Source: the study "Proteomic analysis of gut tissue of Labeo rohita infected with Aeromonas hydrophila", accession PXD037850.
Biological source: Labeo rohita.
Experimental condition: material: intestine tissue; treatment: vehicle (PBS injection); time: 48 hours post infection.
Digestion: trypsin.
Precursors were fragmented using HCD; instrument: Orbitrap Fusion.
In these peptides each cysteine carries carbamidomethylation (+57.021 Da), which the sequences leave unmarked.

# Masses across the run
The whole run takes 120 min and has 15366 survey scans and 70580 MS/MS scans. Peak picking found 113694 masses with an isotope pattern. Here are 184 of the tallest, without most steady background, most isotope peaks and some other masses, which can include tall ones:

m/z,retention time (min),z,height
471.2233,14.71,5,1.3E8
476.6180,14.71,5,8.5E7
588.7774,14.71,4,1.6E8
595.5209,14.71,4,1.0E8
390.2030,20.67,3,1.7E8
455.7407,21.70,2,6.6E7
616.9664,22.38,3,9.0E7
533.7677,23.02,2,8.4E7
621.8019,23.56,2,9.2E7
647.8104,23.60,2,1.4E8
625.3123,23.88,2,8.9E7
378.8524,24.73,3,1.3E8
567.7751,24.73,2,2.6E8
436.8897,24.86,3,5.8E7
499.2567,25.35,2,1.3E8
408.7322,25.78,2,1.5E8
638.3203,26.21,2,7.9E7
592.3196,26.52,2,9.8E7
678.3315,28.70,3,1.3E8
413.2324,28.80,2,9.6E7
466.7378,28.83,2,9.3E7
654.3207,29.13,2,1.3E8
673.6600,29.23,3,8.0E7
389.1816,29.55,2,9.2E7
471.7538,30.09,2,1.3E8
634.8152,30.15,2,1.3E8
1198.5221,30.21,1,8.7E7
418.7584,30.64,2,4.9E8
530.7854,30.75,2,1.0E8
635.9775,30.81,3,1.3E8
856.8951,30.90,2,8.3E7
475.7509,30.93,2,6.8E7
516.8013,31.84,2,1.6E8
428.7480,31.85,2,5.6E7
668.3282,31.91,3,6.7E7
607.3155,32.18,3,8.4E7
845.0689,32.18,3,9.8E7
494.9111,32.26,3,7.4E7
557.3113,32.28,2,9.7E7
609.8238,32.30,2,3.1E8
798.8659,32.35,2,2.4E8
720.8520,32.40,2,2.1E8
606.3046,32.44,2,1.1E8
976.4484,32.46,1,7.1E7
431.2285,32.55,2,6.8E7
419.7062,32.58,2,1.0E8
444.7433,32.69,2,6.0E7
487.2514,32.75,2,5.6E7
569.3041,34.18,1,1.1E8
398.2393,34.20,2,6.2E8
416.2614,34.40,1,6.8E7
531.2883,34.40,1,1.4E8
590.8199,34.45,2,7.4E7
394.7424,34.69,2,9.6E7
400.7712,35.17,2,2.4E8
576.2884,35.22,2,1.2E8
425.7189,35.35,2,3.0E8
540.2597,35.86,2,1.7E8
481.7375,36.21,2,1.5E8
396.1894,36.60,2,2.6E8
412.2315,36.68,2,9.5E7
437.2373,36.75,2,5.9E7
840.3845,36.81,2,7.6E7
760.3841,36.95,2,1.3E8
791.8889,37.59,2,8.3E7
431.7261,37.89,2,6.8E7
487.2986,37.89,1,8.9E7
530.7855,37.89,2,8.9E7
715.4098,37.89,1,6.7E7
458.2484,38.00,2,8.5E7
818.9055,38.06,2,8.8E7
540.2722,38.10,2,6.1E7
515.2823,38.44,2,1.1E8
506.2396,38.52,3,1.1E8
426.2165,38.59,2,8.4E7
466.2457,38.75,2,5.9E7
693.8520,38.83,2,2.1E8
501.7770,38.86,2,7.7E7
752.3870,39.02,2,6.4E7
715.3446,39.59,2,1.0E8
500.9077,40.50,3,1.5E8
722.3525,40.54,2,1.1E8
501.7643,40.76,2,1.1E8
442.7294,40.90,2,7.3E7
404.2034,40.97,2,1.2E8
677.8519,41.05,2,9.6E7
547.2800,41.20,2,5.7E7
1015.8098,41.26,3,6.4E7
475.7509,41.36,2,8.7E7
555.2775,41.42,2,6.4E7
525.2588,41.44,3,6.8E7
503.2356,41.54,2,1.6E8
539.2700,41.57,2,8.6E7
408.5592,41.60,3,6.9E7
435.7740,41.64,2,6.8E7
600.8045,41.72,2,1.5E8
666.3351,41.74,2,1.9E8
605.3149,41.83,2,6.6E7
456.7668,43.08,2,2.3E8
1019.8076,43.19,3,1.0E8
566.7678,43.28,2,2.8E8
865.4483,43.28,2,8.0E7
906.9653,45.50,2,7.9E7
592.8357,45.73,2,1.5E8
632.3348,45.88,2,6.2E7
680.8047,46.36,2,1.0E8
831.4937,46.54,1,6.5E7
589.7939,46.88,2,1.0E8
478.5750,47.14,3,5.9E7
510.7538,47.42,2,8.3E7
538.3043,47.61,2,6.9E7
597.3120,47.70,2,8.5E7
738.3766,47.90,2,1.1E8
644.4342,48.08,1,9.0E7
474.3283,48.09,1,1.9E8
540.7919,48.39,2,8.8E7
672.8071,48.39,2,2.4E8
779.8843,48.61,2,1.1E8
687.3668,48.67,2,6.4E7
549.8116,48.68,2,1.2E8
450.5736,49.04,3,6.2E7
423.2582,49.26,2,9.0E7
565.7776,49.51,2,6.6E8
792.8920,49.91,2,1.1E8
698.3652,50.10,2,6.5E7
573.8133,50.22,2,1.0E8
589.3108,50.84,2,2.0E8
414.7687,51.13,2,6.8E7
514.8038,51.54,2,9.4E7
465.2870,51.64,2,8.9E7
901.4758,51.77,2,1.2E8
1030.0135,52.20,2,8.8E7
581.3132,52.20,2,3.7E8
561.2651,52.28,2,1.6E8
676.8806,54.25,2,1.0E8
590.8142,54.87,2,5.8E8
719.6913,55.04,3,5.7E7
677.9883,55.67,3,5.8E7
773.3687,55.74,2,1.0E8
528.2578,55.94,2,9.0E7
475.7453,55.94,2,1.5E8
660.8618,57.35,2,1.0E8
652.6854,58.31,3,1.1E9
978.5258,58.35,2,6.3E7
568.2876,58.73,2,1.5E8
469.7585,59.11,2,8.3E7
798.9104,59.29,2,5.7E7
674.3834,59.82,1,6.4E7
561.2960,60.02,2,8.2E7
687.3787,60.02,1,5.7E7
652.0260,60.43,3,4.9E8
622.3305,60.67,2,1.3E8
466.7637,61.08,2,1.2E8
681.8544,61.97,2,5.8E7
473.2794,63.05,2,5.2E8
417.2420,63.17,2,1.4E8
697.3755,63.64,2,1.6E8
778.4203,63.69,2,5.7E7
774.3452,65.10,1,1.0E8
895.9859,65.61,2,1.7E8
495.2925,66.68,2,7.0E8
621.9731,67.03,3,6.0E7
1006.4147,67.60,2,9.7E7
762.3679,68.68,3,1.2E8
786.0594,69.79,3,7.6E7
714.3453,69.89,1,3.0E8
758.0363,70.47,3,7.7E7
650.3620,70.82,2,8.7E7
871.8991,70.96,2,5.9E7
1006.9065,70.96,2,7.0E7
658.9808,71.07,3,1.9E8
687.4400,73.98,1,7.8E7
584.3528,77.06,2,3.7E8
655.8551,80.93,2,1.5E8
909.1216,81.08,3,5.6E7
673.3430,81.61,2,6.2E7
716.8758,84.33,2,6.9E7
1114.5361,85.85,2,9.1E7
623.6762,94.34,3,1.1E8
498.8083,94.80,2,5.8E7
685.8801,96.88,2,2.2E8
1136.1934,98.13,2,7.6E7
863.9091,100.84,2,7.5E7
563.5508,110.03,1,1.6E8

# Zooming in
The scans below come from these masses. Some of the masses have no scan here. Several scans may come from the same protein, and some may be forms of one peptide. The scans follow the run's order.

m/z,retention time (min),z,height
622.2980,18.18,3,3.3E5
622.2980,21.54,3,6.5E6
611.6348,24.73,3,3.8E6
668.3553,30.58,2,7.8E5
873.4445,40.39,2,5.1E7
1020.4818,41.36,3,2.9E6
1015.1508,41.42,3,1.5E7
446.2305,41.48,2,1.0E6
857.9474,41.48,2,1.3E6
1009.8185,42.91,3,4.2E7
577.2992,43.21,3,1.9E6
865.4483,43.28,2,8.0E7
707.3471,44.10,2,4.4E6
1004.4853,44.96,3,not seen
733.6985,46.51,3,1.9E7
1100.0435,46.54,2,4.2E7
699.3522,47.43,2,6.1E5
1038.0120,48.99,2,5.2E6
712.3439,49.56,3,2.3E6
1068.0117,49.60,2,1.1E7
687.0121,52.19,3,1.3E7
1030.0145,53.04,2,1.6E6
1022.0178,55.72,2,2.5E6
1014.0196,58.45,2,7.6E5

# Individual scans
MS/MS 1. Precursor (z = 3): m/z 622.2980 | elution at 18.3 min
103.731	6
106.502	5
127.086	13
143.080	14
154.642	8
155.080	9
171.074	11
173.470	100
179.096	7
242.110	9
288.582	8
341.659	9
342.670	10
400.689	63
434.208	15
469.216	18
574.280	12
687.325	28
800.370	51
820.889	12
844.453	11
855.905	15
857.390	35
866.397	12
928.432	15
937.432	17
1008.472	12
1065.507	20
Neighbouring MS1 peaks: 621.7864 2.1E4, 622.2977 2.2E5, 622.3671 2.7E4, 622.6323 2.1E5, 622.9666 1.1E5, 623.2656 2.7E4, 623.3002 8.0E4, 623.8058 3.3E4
Matched peaks:
574.280: y6
687.325: y7
800.370: y8
400.689: y8^2
857.390: y9
928.432: y10
855.905: y19^2
155.080: b2
866.397: b10
937.432: b11
469.216: b11^2
1008.472: b12
1065.507: b13
127.086: a2
143.080: internal AA
171.074: internal P[Oxidation]G
242.110: internal AGP[Oxidation]
Assignment: GPAGRP[Oxidation]GEAGAAGP[Oxidation]P[Oxidation]GPSGEK
Confidence in the match: 0.35
Also possible: none close

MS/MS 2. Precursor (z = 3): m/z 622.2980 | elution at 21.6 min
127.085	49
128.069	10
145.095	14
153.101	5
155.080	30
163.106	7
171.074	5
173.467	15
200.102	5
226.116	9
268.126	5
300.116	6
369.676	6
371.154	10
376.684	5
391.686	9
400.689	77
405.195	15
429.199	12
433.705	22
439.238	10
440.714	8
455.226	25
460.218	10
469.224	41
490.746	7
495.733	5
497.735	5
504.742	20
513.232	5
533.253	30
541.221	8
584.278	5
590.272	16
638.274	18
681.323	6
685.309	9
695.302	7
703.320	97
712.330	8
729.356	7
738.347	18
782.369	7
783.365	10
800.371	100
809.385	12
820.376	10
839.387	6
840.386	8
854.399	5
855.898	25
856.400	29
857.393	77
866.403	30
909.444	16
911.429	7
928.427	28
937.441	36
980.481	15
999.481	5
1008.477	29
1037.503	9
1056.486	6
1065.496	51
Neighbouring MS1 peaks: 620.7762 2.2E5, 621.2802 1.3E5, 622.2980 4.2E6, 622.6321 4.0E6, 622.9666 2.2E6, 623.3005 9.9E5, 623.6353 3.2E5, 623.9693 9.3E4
Matched peaks:
533.253: y5
590.272: y6
703.320: y7
800.371: y8
400.689: y8^2
857.393: y9
429.199: y9^2
928.427: y10
1056.486: y12
820.376: y18^2
855.898: y19^2
155.080: b2
226.116: b3
439.238: b5
738.347: b8
369.676: b8^2
809.385: b9
405.195: b9^2
866.403: b10
433.705: b10^2
937.441: b11
469.224: b11^2
1008.477: b12
504.742: b12^2
1065.496: b13
685.309: y7-18
391.686: y8-18^2
839.387: y9-18
460.218: b11-18^2
495.733: b12-18^2
127.085: a2
909.444: a11
980.481: a12
1037.503: a13
171.074: internal P[Oxidation]G
200.102: internal AGA
268.126: internal GPP[Oxidation]
300.116: internal P[Oxidation]GE
371.154: internal P[Oxidation]GEA
856.400: y19^2 M+1
Assignment: GPAGRP[Oxidation]GEAGAAGPP[Oxidation]GP[Oxidation]SGEK
Confidence in the match: 0.70
Also possible: none close

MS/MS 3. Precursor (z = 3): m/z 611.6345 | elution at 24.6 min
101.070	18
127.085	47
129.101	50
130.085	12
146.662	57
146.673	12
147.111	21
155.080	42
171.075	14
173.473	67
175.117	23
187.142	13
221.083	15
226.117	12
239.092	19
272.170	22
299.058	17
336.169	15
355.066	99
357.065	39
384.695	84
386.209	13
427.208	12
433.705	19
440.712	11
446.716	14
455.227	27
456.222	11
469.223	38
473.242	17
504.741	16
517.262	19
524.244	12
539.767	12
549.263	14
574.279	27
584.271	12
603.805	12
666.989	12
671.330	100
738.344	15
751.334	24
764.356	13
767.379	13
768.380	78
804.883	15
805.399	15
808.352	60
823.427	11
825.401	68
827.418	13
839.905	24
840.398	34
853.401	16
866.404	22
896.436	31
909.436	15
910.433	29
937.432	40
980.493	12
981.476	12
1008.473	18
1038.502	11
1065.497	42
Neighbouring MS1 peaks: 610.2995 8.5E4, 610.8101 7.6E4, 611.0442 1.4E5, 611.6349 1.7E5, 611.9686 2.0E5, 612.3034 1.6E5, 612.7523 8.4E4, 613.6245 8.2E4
Matched peaks:
147.111: y1
517.262: y5
574.279: y6
671.330: y7
336.169: y7^2
768.380: y8
384.695: y8^2
825.401: y9
896.436: y10
839.905: y19^2
155.080: b2
226.117: b3
738.344: b8
866.404: b10
433.705: b10^2
937.432: b11
469.223: b11^2
1008.473: b12
504.741: b12^2
1065.497: b13
129.101: y1-18
130.085: y1-17
524.244: b13-18^2
127.085: a2
171.075: internal P[Oxidation]G
Assignment: GPAGRP[Oxidation]GEAGAAGPPGPSGEK
Confidence in the match: 0.55
Also possible: none close

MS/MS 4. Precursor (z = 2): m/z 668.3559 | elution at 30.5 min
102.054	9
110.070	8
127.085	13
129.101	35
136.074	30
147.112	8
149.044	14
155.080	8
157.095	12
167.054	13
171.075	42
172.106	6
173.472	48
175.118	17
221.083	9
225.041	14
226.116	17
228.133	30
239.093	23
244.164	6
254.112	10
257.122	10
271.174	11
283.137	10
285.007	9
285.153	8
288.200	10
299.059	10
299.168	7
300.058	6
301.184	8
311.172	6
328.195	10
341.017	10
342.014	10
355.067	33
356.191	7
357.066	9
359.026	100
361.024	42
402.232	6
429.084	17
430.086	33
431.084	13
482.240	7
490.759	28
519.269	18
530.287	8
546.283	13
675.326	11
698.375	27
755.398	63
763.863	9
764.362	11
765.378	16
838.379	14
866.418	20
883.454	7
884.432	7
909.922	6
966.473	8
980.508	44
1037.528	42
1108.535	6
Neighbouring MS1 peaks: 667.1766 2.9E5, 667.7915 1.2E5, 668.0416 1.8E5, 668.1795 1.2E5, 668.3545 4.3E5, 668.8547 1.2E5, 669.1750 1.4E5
Matched peaks:
147.112: y1
244.164: y2
301.184: y3
402.232: y4
530.287: y6
698.375: y8
755.398: y9
883.454: y10
980.508: y11
490.759: y11^2
1037.528: y12
519.269: y12^2
157.095: b2
228.133: b3
299.168: b4
356.191: b5
482.240: y11-17^2
129.101: a2
271.174: a4
328.195: a5
226.116: internal AGP
257.122: internal GAAG
283.137: internal GPQ
Assignment: VGAAGPQGPAGATGPK
Confidence in the match: 0.99
Also possible: none close

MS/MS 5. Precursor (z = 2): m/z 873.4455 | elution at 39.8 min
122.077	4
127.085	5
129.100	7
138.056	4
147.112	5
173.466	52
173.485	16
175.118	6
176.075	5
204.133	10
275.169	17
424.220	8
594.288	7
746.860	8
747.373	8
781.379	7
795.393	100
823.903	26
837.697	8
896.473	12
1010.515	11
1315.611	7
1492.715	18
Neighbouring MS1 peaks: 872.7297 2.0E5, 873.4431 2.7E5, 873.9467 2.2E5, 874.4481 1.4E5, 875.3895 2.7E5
Matched peaks:
147.112: y1
204.133: y2
275.169: y3
896.473: y10
1010.515: y12
1492.715: y18
746.860: y18^2
795.393: y19^2
823.903: y20^2
424.220: b5
1315.611: b16
129.100: a2
Assignment: VGPP[Oxidation]GPSGAGGPP[Oxidation]GPTGVAGK
Confidence in the match: 0.65
Also possible: none close

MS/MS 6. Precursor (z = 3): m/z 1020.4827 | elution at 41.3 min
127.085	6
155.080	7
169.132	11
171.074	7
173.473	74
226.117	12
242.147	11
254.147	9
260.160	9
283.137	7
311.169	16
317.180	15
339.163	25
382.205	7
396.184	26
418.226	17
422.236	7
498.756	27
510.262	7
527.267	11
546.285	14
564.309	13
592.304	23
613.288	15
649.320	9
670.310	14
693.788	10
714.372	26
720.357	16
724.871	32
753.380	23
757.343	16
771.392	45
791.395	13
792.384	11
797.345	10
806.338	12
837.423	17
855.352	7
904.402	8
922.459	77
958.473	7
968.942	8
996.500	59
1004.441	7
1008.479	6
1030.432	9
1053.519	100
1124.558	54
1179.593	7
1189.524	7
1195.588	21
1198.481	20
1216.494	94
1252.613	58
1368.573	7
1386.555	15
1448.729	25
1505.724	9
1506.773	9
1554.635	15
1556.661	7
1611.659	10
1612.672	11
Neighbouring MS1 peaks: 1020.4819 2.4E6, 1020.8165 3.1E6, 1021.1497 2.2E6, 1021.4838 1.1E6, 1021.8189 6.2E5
Matched peaks:
260.160: y2
317.180: y3
418.226: y4
546.285: y6
714.372: y8
771.392: y9
996.500: y11
498.756: y11^2
1053.519: y12
527.267: y12^2
1124.558: y13
1195.588: y14
1252.613: y15
1448.729: y17
724.871: y17^2
753.380: y18^2
837.423: y20^2
922.459: y22^2
1216.494: b14
1386.555: b16
693.788: b16^2
1554.635: b18
1611.659: b19
806.338: b19^2
904.402: b21^2
242.147: y2-18
1198.481: b14-18
1368.573: b16-18
797.345: b19-18^2
127.085: internal GP-28
155.080: internal GP
171.074: internal GP[Oxidation]
226.117: internal PQ
254.147: internal GPV
283.137: internal GPQ
311.169: internal GPVG
339.163: internal AP[Oxidation]GP
396.184: internal P[Oxidation]GPAG
422.236: internal PAGPV
1612.672: b19 M+1
Assignment: GETGDSGP[Oxidation]KGDAGAP[Oxidation]GPAGPVGAAGPQGPAGATGP[Oxidation]K
Confidence in the match: 0.30
Also possible: none close

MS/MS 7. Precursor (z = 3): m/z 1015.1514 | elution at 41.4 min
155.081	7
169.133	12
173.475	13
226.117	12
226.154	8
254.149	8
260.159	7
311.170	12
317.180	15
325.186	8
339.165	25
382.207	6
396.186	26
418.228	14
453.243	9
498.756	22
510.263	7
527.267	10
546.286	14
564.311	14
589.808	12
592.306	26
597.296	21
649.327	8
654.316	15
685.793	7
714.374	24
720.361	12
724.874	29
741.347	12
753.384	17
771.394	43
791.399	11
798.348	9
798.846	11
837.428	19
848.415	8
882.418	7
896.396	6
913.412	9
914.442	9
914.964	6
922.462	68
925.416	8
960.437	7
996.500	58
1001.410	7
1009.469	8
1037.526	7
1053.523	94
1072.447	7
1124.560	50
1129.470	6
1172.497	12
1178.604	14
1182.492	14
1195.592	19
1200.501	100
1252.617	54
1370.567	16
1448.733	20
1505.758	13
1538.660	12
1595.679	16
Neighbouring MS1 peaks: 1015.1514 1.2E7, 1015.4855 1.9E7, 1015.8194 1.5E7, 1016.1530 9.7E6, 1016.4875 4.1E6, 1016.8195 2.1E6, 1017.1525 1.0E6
Matched peaks:
260.159: y2
317.180: y3
418.228: y4
546.286: y6
714.374: y8
771.394: y9
996.500: y11
498.756: y11^2
1053.523: y12
527.267: y12^2
1124.560: y13
1195.592: y14
1252.617: y15
1448.733: y17
724.874: y17^2
1505.758: y18
753.384: y18^2
837.428: y20^2
922.462: y22^2
1001.410: b11
1072.447: b12
1129.470: b13
1200.501: b14
1370.567: b16
685.793: b16^2
1538.660: b18
1595.679: b19
798.348: b19^2
896.396: b21^2
960.437: b23^2
882.418: y10-17
1182.492: b14-18
1009.469: prec-17^3
155.081: internal GP
226.117: internal PQ
226.154: internal PK
254.149: internal GPV
311.170: internal GPVG
325.186: internal AGPV
339.165: internal AP[Oxidation]GP
396.186: internal P[Oxidation]GPAG
453.243: internal PVGAAG
798.846: b19^2 M+1
Assignment: GETGDSGPKGDAGAP[Oxidation]GPAGPVGAAGPQGPAGATGP[Oxidation]K
Confidence in the match: 0.75
Also possible: none close

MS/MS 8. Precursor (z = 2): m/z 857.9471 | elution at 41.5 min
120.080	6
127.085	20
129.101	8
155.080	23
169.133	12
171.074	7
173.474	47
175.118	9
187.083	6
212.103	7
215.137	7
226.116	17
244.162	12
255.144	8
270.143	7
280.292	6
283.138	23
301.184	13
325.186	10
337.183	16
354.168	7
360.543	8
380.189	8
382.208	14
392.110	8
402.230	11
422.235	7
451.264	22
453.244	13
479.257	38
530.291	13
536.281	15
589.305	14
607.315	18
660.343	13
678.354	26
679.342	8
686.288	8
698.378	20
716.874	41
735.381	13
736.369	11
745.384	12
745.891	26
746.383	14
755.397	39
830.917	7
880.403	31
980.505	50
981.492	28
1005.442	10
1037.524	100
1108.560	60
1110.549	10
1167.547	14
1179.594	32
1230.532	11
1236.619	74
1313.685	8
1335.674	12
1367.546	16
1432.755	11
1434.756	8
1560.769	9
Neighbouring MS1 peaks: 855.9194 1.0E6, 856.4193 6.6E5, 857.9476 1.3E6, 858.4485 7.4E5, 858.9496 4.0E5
Compared with scan 4, the neutral mass is about 379.18 Da heavier. Shared peaks include scan 4's y2, y3, y4, y6, y8, y9, y11 and y12. Shifted by that mass: scan 4's b2 to 536.281 (b7 here), b3 to 607.315 (b8 here), b4 to 678.354 (b9 here), b5 to 735.381 (b10 here).
Matched peaks:
244.162: y2
301.184: y3
402.230: y4
530.291: y6
698.378: y8
755.397: y9
980.505: y11
1037.524: y12
1108.560: y13
1179.594: y14
1236.619: y15
1335.674: y16
1432.755: y17
716.874: y17^2
745.384: y18^2
155.080: b2
226.116: b3
283.138: b4
380.189: b5
479.257: b6
536.281: b7
607.315: b8
678.354: b9
735.381: b10
129.101: y1-18
736.369: y18-18^2
589.305: b8-18
660.343: b9-18
127.085: a2
255.144: a4
451.264: a6
325.186: internal AGPV
422.235: internal PAGPV
453.244: internal PVGAAG
Assignment: GPAGPVGAAGPQGPAGATGPK
Confidence in the match: 0.99
Also possible: none close

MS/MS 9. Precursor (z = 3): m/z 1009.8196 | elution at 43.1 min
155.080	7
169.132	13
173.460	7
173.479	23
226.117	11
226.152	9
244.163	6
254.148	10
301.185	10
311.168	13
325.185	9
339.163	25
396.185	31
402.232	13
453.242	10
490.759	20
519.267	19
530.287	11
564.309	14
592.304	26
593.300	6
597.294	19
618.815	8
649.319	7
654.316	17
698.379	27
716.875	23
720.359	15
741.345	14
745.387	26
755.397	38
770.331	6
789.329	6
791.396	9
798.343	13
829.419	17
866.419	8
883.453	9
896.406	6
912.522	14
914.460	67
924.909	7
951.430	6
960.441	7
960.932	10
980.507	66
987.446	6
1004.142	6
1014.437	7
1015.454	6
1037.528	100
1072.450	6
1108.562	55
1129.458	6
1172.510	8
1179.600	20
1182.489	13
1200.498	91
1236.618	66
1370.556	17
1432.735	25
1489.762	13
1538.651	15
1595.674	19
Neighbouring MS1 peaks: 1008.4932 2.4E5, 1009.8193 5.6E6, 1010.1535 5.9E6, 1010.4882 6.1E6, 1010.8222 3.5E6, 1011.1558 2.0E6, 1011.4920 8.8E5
Compared with scan 8, this peptide measures about 1312.56 Da heavier. The peaks in common include that scan's y11, y12, y13, y14, y15, y17, y17^2 and y18^2. Moved by the same mass: that scan's b3 to 1538.651 (b18 here), b4 to 1595.674 (b19 here).
Matched peaks:
244.163: y2
301.185: y3
402.232: y4
530.287: y6
698.379: y8
755.397: y9
883.453: y10
980.507: y11
490.759: y11^2
1037.528: y12
519.267: y12^2
1108.562: y13
1179.600: y14
1236.618: y15
618.815: y15^2
1432.735: y17
716.875: y17^2
1489.762: y18
745.387: y18^2
829.419: y20^2
914.460: y22^2
1072.450: b12
1129.458: b13
1200.498: b14
1370.556: b16
1538.651: b18
1595.674: b19
798.343: b19^2
896.406: b21^2
924.909: b22^2
960.441: b23^2
226.152: y2-18
866.419: y10-17
1182.489: b14-18
789.329: b19-18^2
951.430: b23-18^2
987.446: b24-17^2
1015.454: b25-18^2
1172.510: a14
1004.142: prec-17^3
155.080: internal GP
226.117: internal PQ
254.148: internal GPV
311.168: internal GPVG
325.185: internal AGPV
339.163: internal AP[Oxidation]GP
396.185: internal P[Oxidation]GPAG
453.242: internal PVGAAG
Assignment: GETGDSGPKGDAGAP[Oxidation]GPAGPVGAAGPQGPAGATGPK
Confidence in the match: 0.70
Also possible: none close

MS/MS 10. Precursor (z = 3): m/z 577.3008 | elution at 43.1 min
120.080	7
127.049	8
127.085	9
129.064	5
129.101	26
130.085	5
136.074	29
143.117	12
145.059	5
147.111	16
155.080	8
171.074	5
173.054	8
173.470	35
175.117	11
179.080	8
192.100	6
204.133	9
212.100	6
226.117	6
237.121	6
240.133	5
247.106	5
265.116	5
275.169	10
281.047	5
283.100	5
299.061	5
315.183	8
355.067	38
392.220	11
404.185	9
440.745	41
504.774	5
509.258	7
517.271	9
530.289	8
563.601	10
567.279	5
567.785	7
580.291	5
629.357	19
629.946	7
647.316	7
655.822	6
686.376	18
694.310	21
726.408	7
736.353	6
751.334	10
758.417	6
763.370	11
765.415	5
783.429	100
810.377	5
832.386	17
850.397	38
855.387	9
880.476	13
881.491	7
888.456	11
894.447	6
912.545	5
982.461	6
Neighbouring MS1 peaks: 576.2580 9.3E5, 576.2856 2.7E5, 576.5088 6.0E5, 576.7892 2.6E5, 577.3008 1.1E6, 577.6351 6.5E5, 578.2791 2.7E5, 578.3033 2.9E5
Matched peaks:
147.111: y1
204.133: y2
275.169: y3
629.357: y7
315.183: y7^2
686.376: y8
783.429: y9
392.220: y9^2
880.476: y10
440.745: y10^2
736.353: b9
850.397: b11
130.085: y1-17
765.415: y9-18
647.316: b8-18
832.386: b11-18
129.101: a2
127.049: internal SG-18
127.085: internal GP-28
129.064: internal GA
145.059: internal SG
155.080: internal GP
171.074: internal P[Oxidation]G
212.100: internal GGP
Assignment: VGPP[Oxidation]GPSGAGGPPGPTGVAGK
Confidence in the match: 0.35
Also possible: none close

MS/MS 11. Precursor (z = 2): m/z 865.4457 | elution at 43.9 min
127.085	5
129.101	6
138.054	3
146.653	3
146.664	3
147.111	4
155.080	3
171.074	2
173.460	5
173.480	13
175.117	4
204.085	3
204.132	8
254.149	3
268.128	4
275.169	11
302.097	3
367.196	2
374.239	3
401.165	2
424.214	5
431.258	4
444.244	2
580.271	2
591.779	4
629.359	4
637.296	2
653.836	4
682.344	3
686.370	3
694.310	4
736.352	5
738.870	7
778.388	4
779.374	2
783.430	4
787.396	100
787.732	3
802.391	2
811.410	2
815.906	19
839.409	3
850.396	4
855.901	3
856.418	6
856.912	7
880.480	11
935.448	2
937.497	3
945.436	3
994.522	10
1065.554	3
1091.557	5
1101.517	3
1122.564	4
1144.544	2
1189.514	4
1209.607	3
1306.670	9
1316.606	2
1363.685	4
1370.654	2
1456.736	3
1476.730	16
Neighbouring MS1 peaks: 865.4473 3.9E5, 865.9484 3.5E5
Matched peaks:
147.111: y1
204.132: y2
275.169: y3
374.239: y4
431.258: y5
629.359: y7
686.370: y8
783.430: y9
880.480: y10
937.497: y11
994.522: y12
1065.554: y13
1122.564: y14
1209.607: y15
1306.670: y16
653.836: y16^2
1363.685: y17
682.344: y17^2
1476.730: y18
738.870: y18^2
787.396: y19^2
815.906: y20^2
254.149: b3
367.196: b4
424.214: b5
736.352: b9
850.396: b11
1101.517: b14
778.388: y19-18^2
129.101: a2
127.085: internal GP-28
155.080: internal GP
171.074: internal P[Oxidation]G
268.128: internal GPP[Oxidation]
Assignment: VGPP[Oxidation]GPSGAGGPPGPTGVAGK
Confidence in the match: 0.90
Also possible: none close

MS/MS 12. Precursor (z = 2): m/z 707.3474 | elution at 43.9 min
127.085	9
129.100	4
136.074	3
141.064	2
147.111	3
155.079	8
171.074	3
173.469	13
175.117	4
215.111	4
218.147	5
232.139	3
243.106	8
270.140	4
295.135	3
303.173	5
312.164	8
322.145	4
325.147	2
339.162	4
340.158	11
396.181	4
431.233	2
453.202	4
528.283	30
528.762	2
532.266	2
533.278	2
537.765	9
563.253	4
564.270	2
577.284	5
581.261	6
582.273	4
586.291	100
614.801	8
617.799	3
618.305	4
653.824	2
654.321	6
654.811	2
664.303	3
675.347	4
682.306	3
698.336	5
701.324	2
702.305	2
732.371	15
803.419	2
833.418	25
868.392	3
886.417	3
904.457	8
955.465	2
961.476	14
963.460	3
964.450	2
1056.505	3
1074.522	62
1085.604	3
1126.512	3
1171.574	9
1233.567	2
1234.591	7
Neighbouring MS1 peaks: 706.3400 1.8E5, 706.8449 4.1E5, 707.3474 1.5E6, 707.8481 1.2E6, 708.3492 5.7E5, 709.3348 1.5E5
Matched peaks:
175.117: y1
232.139: y2
303.173: y3
431.233: y5
528.283: y6
675.347: y7
732.371: y8
833.418: y9
904.457: y10
961.476: y11
1074.522: y12
537.765: y12^2
1171.574: y13
586.291: y13^2
614.801: y14^2
243.106: b4
340.158: b5
453.202: b6
581.261: b8
682.306: b9
215.111: y2-17
1056.505: y12-18
528.762: y12-18^2
577.284: y13-18^2
322.145: b5-18
563.253: b8-18
664.303: b9-18
868.392: b11-18
312.164: a5
698.336: prec-18^2
127.085: internal GP-28
155.079: internal GP
171.074: internal P[Oxidation]G
325.147: internal GPP[Oxidation]G
339.162: internal AGPP[Oxidation]
Assignment: GGAGPP[Oxidation]GATGFPGAAGR
Confidence in the match: 0.90
Also possible: none close

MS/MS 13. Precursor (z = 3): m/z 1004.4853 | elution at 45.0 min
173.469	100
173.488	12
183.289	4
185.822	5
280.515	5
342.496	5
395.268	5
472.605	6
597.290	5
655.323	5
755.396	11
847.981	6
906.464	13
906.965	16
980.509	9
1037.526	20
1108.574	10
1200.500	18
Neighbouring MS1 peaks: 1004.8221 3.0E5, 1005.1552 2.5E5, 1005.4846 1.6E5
Relative to scan 8, the neutral mass is about 1296.55 Da heavier. Recurring here: scan 8's y9, y11 and y12.
Matched peaks:
755.396: y9
980.509: y11
1037.526: y12
906.464: y22^2
1200.500: b14
906.965: y22^2 M+1
Assignment: GETGDSGPKGDAGAPGPAGPVGAAGPQGPAGATGPK
Confidence in the match: 0.60
Also possible: none close

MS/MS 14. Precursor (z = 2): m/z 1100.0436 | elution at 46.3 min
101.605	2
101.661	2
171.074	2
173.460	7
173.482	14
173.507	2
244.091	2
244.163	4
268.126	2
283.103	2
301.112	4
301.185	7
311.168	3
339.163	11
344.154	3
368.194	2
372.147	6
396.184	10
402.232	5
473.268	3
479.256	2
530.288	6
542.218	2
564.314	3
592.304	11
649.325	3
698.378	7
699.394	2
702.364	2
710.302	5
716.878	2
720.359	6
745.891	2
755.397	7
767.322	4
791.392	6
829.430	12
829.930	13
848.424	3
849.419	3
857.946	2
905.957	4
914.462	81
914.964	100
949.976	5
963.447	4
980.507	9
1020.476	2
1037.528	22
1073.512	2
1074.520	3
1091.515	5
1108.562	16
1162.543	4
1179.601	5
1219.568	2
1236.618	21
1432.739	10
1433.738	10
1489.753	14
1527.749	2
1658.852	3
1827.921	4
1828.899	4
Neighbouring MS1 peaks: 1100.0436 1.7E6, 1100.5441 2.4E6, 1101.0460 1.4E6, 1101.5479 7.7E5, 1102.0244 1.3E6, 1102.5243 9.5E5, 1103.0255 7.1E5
Relative to scan 8, this peptide measures about 484.19 Da heavier. The peaks in common include scan 8's y9, y11, y12, y13, y14, y15, y17 and y17^2. Moved by the same mass: that scan's b3 to 710.302 (b9 here), b4 to 767.322 (b10 here), b6 to 963.447 (b12 here), b7 to 1020.476 (b13 here), b8 to 1091.515 (b14 here).
Matched peaks:
244.163: y2
301.185: y3
402.232: y4
473.268: y5
530.288: y6
698.378: y8
755.397: y9
980.507: y11
1037.528: y12
1108.562: y13
1179.601: y14
1236.618: y15
1432.739: y17
716.878: y17^2
1489.753: y18
829.430: y20^2
857.946: y21^2
1827.921: y22
914.462: y22^2
949.976: y23^2
244.091: b3
301.112: b4
372.147: b5
542.218: b7
710.302: b9
767.322: b10
963.447: b12
1020.476: b13
1091.515: b14
1162.543: b15
1219.568: b16
849.419: y21-17^2
905.957: y22-17^2
283.103: b4-18
344.154: a5
171.074: internal P[Oxidation]G
268.126: internal P[Oxidation]GP
311.168: internal GPVG
339.163: internal AP[Oxidation]GP
396.184: internal P[Oxidation]GPAG
479.256: internal PAGPVG
829.930: y20^2 M+1
914.964: y22^2 M+1
1433.738: y17 M+1
Assignment: GDAGAP[Oxidation]GPAGPVGAAGPQGPAGATGPK
Confidence in the match: 0.75
Also possible: none close

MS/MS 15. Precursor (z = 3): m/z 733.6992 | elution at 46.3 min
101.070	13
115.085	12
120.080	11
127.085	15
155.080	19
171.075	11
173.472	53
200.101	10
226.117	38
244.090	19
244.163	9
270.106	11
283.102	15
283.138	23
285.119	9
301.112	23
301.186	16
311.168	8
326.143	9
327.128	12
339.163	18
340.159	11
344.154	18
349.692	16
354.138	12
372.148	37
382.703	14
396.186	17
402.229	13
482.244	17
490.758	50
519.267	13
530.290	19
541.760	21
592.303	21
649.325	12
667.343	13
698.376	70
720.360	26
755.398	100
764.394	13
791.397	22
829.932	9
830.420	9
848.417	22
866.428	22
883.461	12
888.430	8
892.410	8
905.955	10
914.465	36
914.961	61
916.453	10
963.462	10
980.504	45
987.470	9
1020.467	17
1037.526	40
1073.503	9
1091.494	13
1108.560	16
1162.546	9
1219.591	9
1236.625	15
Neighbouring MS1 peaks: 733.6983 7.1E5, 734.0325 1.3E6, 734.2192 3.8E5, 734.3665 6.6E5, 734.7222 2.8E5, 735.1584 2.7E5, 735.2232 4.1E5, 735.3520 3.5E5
Relative to scan 8, the neutral mass is about 484.20 Da heavier. The peaks in common include scan 8's y4, y6, y8, y9, y11, y12, y13 and y15. Shifted by that mass: that scan's b7 to 1020.467 (b13 here), b8 to 1091.494 (b14 here), b9 to 1162.546 (b15 here).
Matched peaks:
244.163: y2
301.186: y3
402.229: y4
530.290: y6
698.376: y8
349.692: y8^2
755.398: y9
883.461: y10
980.504: y11
490.758: y11^2
1037.526: y12
519.267: y12^2
1108.560: y13
1236.625: y15
914.465: y22^2
244.090: b3
301.112: b4
372.148: b5
1020.467: b13
1091.494: b14
1162.546: b15
866.428: y10-17
482.244: y11-17^2
1219.591: y15-17
905.955: y22-17^2
283.102: b4-18
354.138: b5-18
1073.503: b14-18
344.154: a5
127.085: internal GP-28
155.080: internal GP
171.075: internal P[Oxidation]G
200.101: internal AGA
226.117: internal PQ
283.138: internal GPQ
311.168: internal GPVG
339.163: internal AP[Oxidation]GP
340.159: internal GPQG
396.186: internal P[Oxidation]GPAG
101.070: imm(Q)
914.961: y22^2 M+1
Assignment: GDAGAP[Oxidation]GPAGPVGAAGPQGPAGATGPK
Confidence in the match: 0.60
Also possible: none close

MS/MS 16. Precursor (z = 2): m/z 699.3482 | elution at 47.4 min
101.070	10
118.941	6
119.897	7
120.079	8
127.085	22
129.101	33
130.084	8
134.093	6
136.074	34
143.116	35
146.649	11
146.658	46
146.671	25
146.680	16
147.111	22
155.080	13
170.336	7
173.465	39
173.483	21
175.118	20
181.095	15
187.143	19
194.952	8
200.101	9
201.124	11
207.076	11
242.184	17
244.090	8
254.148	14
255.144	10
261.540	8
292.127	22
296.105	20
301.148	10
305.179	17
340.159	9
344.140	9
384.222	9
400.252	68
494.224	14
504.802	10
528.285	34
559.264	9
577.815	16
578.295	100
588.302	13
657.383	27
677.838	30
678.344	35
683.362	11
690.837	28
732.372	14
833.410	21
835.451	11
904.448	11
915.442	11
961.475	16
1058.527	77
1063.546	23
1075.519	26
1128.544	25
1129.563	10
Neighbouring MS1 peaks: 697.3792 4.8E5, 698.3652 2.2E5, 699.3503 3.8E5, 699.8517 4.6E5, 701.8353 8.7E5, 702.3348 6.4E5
Against scan 12, this peptide measures about 16.00 Da lighter. Recurring here: scan 12's b5, y1, y6, y8, y9, y10 and y11. Moved by the same mass, divided by the ion's charge: that scan's y12 to 1058.527, y13^2 to 578.295.
Matched peaks:
175.118: y1
528.285: y6
732.372: y8
833.410: y9
904.448: y10
961.475: y11
1058.527: y12
578.295: y13^2
340.159: b5
690.837: prec-17^2
200.101: internal GAA
120.079: imm(F)
Assignment: GGAGPPGATGFPGAAGR
Confidence in the match: 0.98
Also possible: none close

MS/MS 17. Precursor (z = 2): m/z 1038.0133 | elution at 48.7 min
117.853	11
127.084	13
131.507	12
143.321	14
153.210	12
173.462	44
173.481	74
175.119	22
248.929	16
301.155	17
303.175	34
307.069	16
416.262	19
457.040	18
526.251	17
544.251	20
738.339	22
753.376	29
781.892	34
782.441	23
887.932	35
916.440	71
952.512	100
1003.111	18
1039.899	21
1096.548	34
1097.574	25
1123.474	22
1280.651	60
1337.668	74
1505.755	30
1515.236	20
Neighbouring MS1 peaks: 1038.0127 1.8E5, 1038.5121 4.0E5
Matched peaks:
175.119: y1
303.175: y3
416.262: y4
782.441: y8
952.512: y10
1280.651: y14
1337.668: y15
1505.755: y17
753.376: y17^2
781.892: y18^2
887.932: y20^2
916.440: y21^2
738.339: b9
Assignment: GSVGPDGPAGP[Oxidation]AGSP[Oxidation]GPP[Oxidation]GVIGAR
Confidence in the match: 0.35
Also possible: none close

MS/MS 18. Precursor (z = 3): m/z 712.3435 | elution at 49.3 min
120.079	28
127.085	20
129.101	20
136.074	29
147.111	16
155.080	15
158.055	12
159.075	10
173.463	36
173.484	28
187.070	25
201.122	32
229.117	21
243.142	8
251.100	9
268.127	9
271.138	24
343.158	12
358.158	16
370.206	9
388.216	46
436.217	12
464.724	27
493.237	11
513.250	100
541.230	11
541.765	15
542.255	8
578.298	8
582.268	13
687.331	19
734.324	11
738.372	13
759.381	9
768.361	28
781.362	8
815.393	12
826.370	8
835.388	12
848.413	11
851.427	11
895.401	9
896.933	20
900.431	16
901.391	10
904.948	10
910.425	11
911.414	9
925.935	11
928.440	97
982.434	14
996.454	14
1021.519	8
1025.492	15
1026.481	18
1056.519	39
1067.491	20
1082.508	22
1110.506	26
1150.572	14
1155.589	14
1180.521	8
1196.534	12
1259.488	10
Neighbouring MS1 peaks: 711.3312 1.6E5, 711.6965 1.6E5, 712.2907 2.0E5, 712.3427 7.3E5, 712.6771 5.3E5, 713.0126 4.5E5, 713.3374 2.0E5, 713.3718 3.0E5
Matched peaks:
147.111: y1
388.216: y4
687.331: y7
815.393: y9
928.440: y10
464.724: y10^2
1025.492: y11
513.250: y11^2
1082.508: y12
541.765: y12^2
896.933: y20^2
187.070: b2
343.158: b4
835.388: b10
1110.506: b13
129.101: y1-18
201.122: y2-17
370.206: y4-18
911.414: y10-17
268.127: b3-18
159.075: a2
127.085: internal GP-28
155.080: internal GP
229.117: internal EV
436.217: internal PP[Oxidation]GPA
493.237: internal PP[Oxidation]GPAG
541.230: internal P[Oxidation]GANGQ
120.079: imm(F)
Assignment: GEVGPP[Oxidation]GPAGFAGPP[Oxidation]GANGQP[Oxidation]GAK
Confidence in the match: 0.35
Also possible: none close

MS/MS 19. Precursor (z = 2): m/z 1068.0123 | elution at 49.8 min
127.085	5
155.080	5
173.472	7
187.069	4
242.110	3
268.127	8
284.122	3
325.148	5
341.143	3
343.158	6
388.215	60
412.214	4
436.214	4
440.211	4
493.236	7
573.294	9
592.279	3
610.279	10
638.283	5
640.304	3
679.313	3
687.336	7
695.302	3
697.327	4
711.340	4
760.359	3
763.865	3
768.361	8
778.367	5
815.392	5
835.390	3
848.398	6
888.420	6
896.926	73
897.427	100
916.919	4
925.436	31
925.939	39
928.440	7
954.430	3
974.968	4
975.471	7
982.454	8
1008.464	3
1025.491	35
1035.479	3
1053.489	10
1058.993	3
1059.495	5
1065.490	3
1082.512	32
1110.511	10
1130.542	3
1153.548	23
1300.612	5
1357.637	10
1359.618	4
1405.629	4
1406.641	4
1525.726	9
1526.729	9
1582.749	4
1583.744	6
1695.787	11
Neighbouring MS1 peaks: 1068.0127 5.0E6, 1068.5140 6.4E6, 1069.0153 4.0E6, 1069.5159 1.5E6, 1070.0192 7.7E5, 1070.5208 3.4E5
Matched peaks:
388.215: y4
573.294: y6
687.336: y7
815.392: y9
928.440: y10
1025.491: y11
1082.512: y12
1153.548: y13
1300.612: y14
1357.637: y15
1525.726: y17
1582.749: y18
1695.787: y19
848.398: y19^2
896.926: y20^2
925.436: y21^2
974.968: y22^2
187.069: b2
343.158: b4
440.211: b5
610.279: b7
778.367: b9
835.390: b10
982.454: b11
1053.489: b12
1110.511: b13
1008.464: y11-17
1065.490: y12-17
888.420: y20-17^2
916.919: y21-17^2
268.127: b3-18
325.148: b4-18
760.359: b9-18
1035.479: b12-18
1359.618: b16-18
412.214: a5
1058.993: prec-18^2
1059.495: prec-17^2
127.085: internal GP-28
155.080: internal GP
242.110: internal QP[Oxidation]
436.214: internal PP[Oxidation]GPA
493.236: internal PP[Oxidation]GPAG
897.427: y20^2 M+1
925.939: y21^2 M+1
975.471: y22^2 M+1
1526.729: y17 M+1
1583.744: y18 M+1
Assignment: GEVGPP[Oxidation]GPAGFAGPP[Oxidation]GANGQP[Oxidation]GAK
Confidence in the match: 0.75
Also possible: none close

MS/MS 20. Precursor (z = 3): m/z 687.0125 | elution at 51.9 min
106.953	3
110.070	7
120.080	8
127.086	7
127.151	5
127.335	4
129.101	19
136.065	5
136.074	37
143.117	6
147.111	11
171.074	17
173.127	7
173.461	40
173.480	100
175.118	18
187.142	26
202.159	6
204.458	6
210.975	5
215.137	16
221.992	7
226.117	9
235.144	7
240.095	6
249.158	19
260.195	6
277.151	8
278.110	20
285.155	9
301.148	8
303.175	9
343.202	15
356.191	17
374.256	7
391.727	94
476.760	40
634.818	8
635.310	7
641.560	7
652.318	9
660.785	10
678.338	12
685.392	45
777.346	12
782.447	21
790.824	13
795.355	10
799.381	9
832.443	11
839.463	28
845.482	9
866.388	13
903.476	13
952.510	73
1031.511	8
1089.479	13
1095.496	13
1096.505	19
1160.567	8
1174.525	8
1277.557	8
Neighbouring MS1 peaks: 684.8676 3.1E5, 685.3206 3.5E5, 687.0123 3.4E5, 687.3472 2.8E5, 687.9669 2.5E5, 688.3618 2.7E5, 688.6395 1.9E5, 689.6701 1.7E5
Matched peaks:
175.118: y1
303.175: y3
685.392: y7
343.202: y7^2
782.447: y8
391.727: y8^2
839.463: y9
952.510: y10
476.760: y10^2
301.148: b4
795.355: b10
1277.557: b16
226.117: b3-18
777.346: b10-18
1089.479: b14-18
Assignment: GSVGPDGPAGPAGSP[Oxidation]GPP[Oxidation]GVIGAR
Confidence in the match: 0.40
Also possible: none close

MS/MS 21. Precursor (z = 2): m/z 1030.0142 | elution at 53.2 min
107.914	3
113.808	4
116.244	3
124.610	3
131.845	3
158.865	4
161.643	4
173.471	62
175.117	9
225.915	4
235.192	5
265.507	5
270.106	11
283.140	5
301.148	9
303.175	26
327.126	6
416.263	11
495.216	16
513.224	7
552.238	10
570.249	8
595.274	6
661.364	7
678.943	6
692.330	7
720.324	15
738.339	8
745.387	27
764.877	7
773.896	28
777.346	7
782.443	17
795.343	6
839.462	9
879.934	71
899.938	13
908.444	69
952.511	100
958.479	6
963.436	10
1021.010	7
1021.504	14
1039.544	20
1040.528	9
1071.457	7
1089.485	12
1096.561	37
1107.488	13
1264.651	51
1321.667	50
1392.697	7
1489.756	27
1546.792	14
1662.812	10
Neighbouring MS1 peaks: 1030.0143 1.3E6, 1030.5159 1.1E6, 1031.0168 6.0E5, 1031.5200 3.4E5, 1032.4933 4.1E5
Matched peaks:
175.117: y1
303.175: y3
416.263: y4
782.443: y8
839.462: y9
952.511: y10
1039.544: y11
1096.561: y12
1264.651: y14
1321.667: y15
1392.697: y16
1489.756: y17
745.387: y17^2
1546.792: y18
773.896: y18^2
879.934: y20^2
908.444: y21^2
301.148: b4
513.224: b6
570.249: b7
738.339: b9
795.343: b10
963.436: b12
1107.488: b14
764.877: y18-18^2
899.938: y21-17^2
283.140: b4-18
495.216: b6-18
552.238: b7-18
720.324: b9-18
777.346: b10-18
1089.485: b14-18
1021.010: prec-18^2
1021.504: prec-17^2
270.106: internal GPD
327.126: internal GPDG
Assignment: GSVGPDGPAGPAGSP[Oxidation]GPP[Oxidation]GVIGAR
Confidence in the match: 0.70
Also possible: none close

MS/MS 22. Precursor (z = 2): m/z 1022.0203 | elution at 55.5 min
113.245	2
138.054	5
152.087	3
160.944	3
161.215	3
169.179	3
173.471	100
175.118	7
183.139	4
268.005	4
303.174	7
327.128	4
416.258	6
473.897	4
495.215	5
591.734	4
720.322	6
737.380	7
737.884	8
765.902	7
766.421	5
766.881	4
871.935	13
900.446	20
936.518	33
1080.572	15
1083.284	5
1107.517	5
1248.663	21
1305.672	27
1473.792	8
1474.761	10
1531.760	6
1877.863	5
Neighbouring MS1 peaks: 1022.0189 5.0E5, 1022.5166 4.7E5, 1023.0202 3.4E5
Matched peaks:
175.118: y1
303.174: y3
416.258: y4
936.518: y10
1080.572: y12
1248.663: y14
1305.672: y15
1473.792: y17
737.380: y17^2
765.902: y18^2
871.935: y20^2
900.446: y21^2
1107.517: b14
495.215: b6-18
720.322: b9-18
327.128: internal GPDG
737.884: y17^2 M+1
Assignment: GSVGPDGPAGPAGSPGPP[Oxidation]GVIGAR
Confidence in the match: 0.20
Also possible: GSVGPDGPAGPAGSP[Oxidation]GPPGVIGAR - 0.20
Localization is not certain.

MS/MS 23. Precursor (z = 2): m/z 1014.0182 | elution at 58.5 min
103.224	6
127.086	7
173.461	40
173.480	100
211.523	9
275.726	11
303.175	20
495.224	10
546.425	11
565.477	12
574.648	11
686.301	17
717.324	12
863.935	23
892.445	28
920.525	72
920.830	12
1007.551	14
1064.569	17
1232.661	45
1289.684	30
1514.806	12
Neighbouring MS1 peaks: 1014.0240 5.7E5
Matched peaks:
303.175: y3
920.525: y10
1007.551: y11
1064.569: y12
1232.661: y14
1289.684: y15
1514.806: y18
863.935: y20^2
892.445: y21^2
Assignment: GSVGPDGPAGPAGSPGPPGVIGAR
Confidence in the match: 0.90
Also possible: none close

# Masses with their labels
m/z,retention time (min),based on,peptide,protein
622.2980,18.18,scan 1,GPAGRP[Oxidation]GEAGAAGP[Oxidation]P[Oxidation]GPSGEK (only a guess),"Collagen alpha-1(I) chain (A0ABQ8M7K3), if the peptide is right"
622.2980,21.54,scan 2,GPAGRP[Oxidation]GEAGAAGPP[Oxidation]GP[Oxidation]SGEK (uncertain),"Collagen alpha-1(I) chain (A0ABQ8M7K3), if the peptide is right"
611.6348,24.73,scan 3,GPAGRP[Oxidation]GEAGAAGPPGPSGEK (uncertain),"Collagen alpha-1(I) chain (A0ABQ8M7K3), if the peptide is right"
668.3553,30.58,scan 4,VGAAGPQGPAGATGPK,Collagen alpha-1(I) chain (A0ABQ8M7K3)
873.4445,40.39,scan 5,VGPP[Oxidation]GPSGAGGPP[Oxidation]GPTGVAGK (uncertain),"Collagen alpha-1(I) chain (A0ABQ8M7K3), if the peptide is right"
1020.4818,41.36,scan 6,GETGDSGP[Oxidation]KGDAGAP[Oxidation]GPAGPVGAAGPQGPAGATGP[Oxidation]K (only a guess),"Collagen alpha-1(I) chain (A0ABQ8M7K3), if the peptide is right"
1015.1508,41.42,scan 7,GETGDSGPKGDAGAP[Oxidation]GPAGPVGAAGPQGPAGATGP[Oxidation]K (uncertain),"Collagen alpha-1(I) chain (A0ABQ8M7K3), if the peptide is right"
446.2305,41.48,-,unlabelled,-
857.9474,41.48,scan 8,GPAGPVGAAGPQGPAGATGPK,Collagen alpha-1(I) chain (A0ABQ8M7K3)
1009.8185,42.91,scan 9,GETGDSGPKGDAGAP[Oxidation]GPAGPVGAAGPQGPAGATGPK (uncertain),"Collagen alpha-1(I) chain (A0ABQ8M7K3), if the peptide is right"
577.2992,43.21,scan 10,VGPP[Oxidation]GPSGAGGPPGPTGVAGK (only a guess),"Collagen alpha-1(I) chain (A0ABQ8M7K3), if the peptide is right"
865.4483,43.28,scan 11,VGPP[Oxidation]GPSGAGGPPGPTGVAGK,Collagen alpha-1(I) chain (A0ABQ8M7K3)
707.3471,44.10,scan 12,GGAGPP[Oxidation]GATGFPGAAGR,Collagen alpha-1(I) chain (A0ABQ8M7K3)
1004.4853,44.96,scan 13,GETGDSGPKGDAGAPGPAGPVGAAGPQGPAGATGPK (uncertain),"Collagen alpha-1(I) chain (A0ABQ8M7K3), if the peptide is right"
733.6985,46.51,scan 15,GDAGAP[Oxidation]GPAGPVGAAGPQGPAGATGPK (uncertain),"Collagen alpha-1(I) chain (A0ABQ8M7K3), if the peptide is right"
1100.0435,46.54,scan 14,GDAGAP[Oxidation]GPAGPVGAAGPQGPAGATGPK (uncertain),"Collagen alpha-1(I) chain (A0ABQ8M7K3), if the peptide is right"
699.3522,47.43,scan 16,GGAGPPGATGFPGAAGR,Collagen alpha-1(I) chain (A0ABQ8M7K3)
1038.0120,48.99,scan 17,GSVGPDGPAGP[Oxidation]AGSP[Oxidation]GPP[Oxidation]GVIGAR (only a guess),"Collagen alpha-1(I) chain (A0ABQ8M7K3), if the peptide is right"
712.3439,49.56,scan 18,GEVGPP[Oxidation]GPAGFAGPP[Oxidation]GANGQP[Oxidation]GAK (only a guess),"Collagen alpha-1(I) chain (A0ABQ8M7K3), if the peptide is right"
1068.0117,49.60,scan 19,GEVGPP[Oxidation]GPAGFAGPP[Oxidation]GANGQP[Oxidation]GAK (uncertain),"Collagen alpha-1(I) chain (A0ABQ8M7K3), if the peptide is right"
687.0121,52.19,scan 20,GSVGPDGPAGPAGSP[Oxidation]GPP[Oxidation]GVIGAR (only a guess),"Collagen alpha-1(I) chain (A0ABQ8M7K3), if the peptide is right"
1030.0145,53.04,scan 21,GSVGPDGPAGPAGSP[Oxidation]GPP[Oxidation]GVIGAR (uncertain),"Collagen alpha-1(I) chain (A0ABQ8M7K3), if the peptide is right"
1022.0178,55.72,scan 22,GSVGPDGPAGPAGSPGPP[Oxidation]GVIGAR (only a guess),"Collagen alpha-1(I) chain (A0ABQ8M7K3), if the peptide is right"
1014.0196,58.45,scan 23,GSVGPDGPAGPAGSPGPPGVIGAR,Collagen alpha-1(I) chain (A0ABQ8M7K3)

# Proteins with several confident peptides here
- Scans 4, 8, 11, 12, 16 and 23: 5 peptides of Collagen alpha-1(I) chain (H4Q32_017025, A0ABQ8M7K3). These scans cover residues 823-843, 847-884 and 916-939 of its 1468 residues. Scans 1, 2, 3, 5, 6, 7, 9, 10, 13, 14, 15, 17, 18, 19, 20, 21 and 22 may belong here too.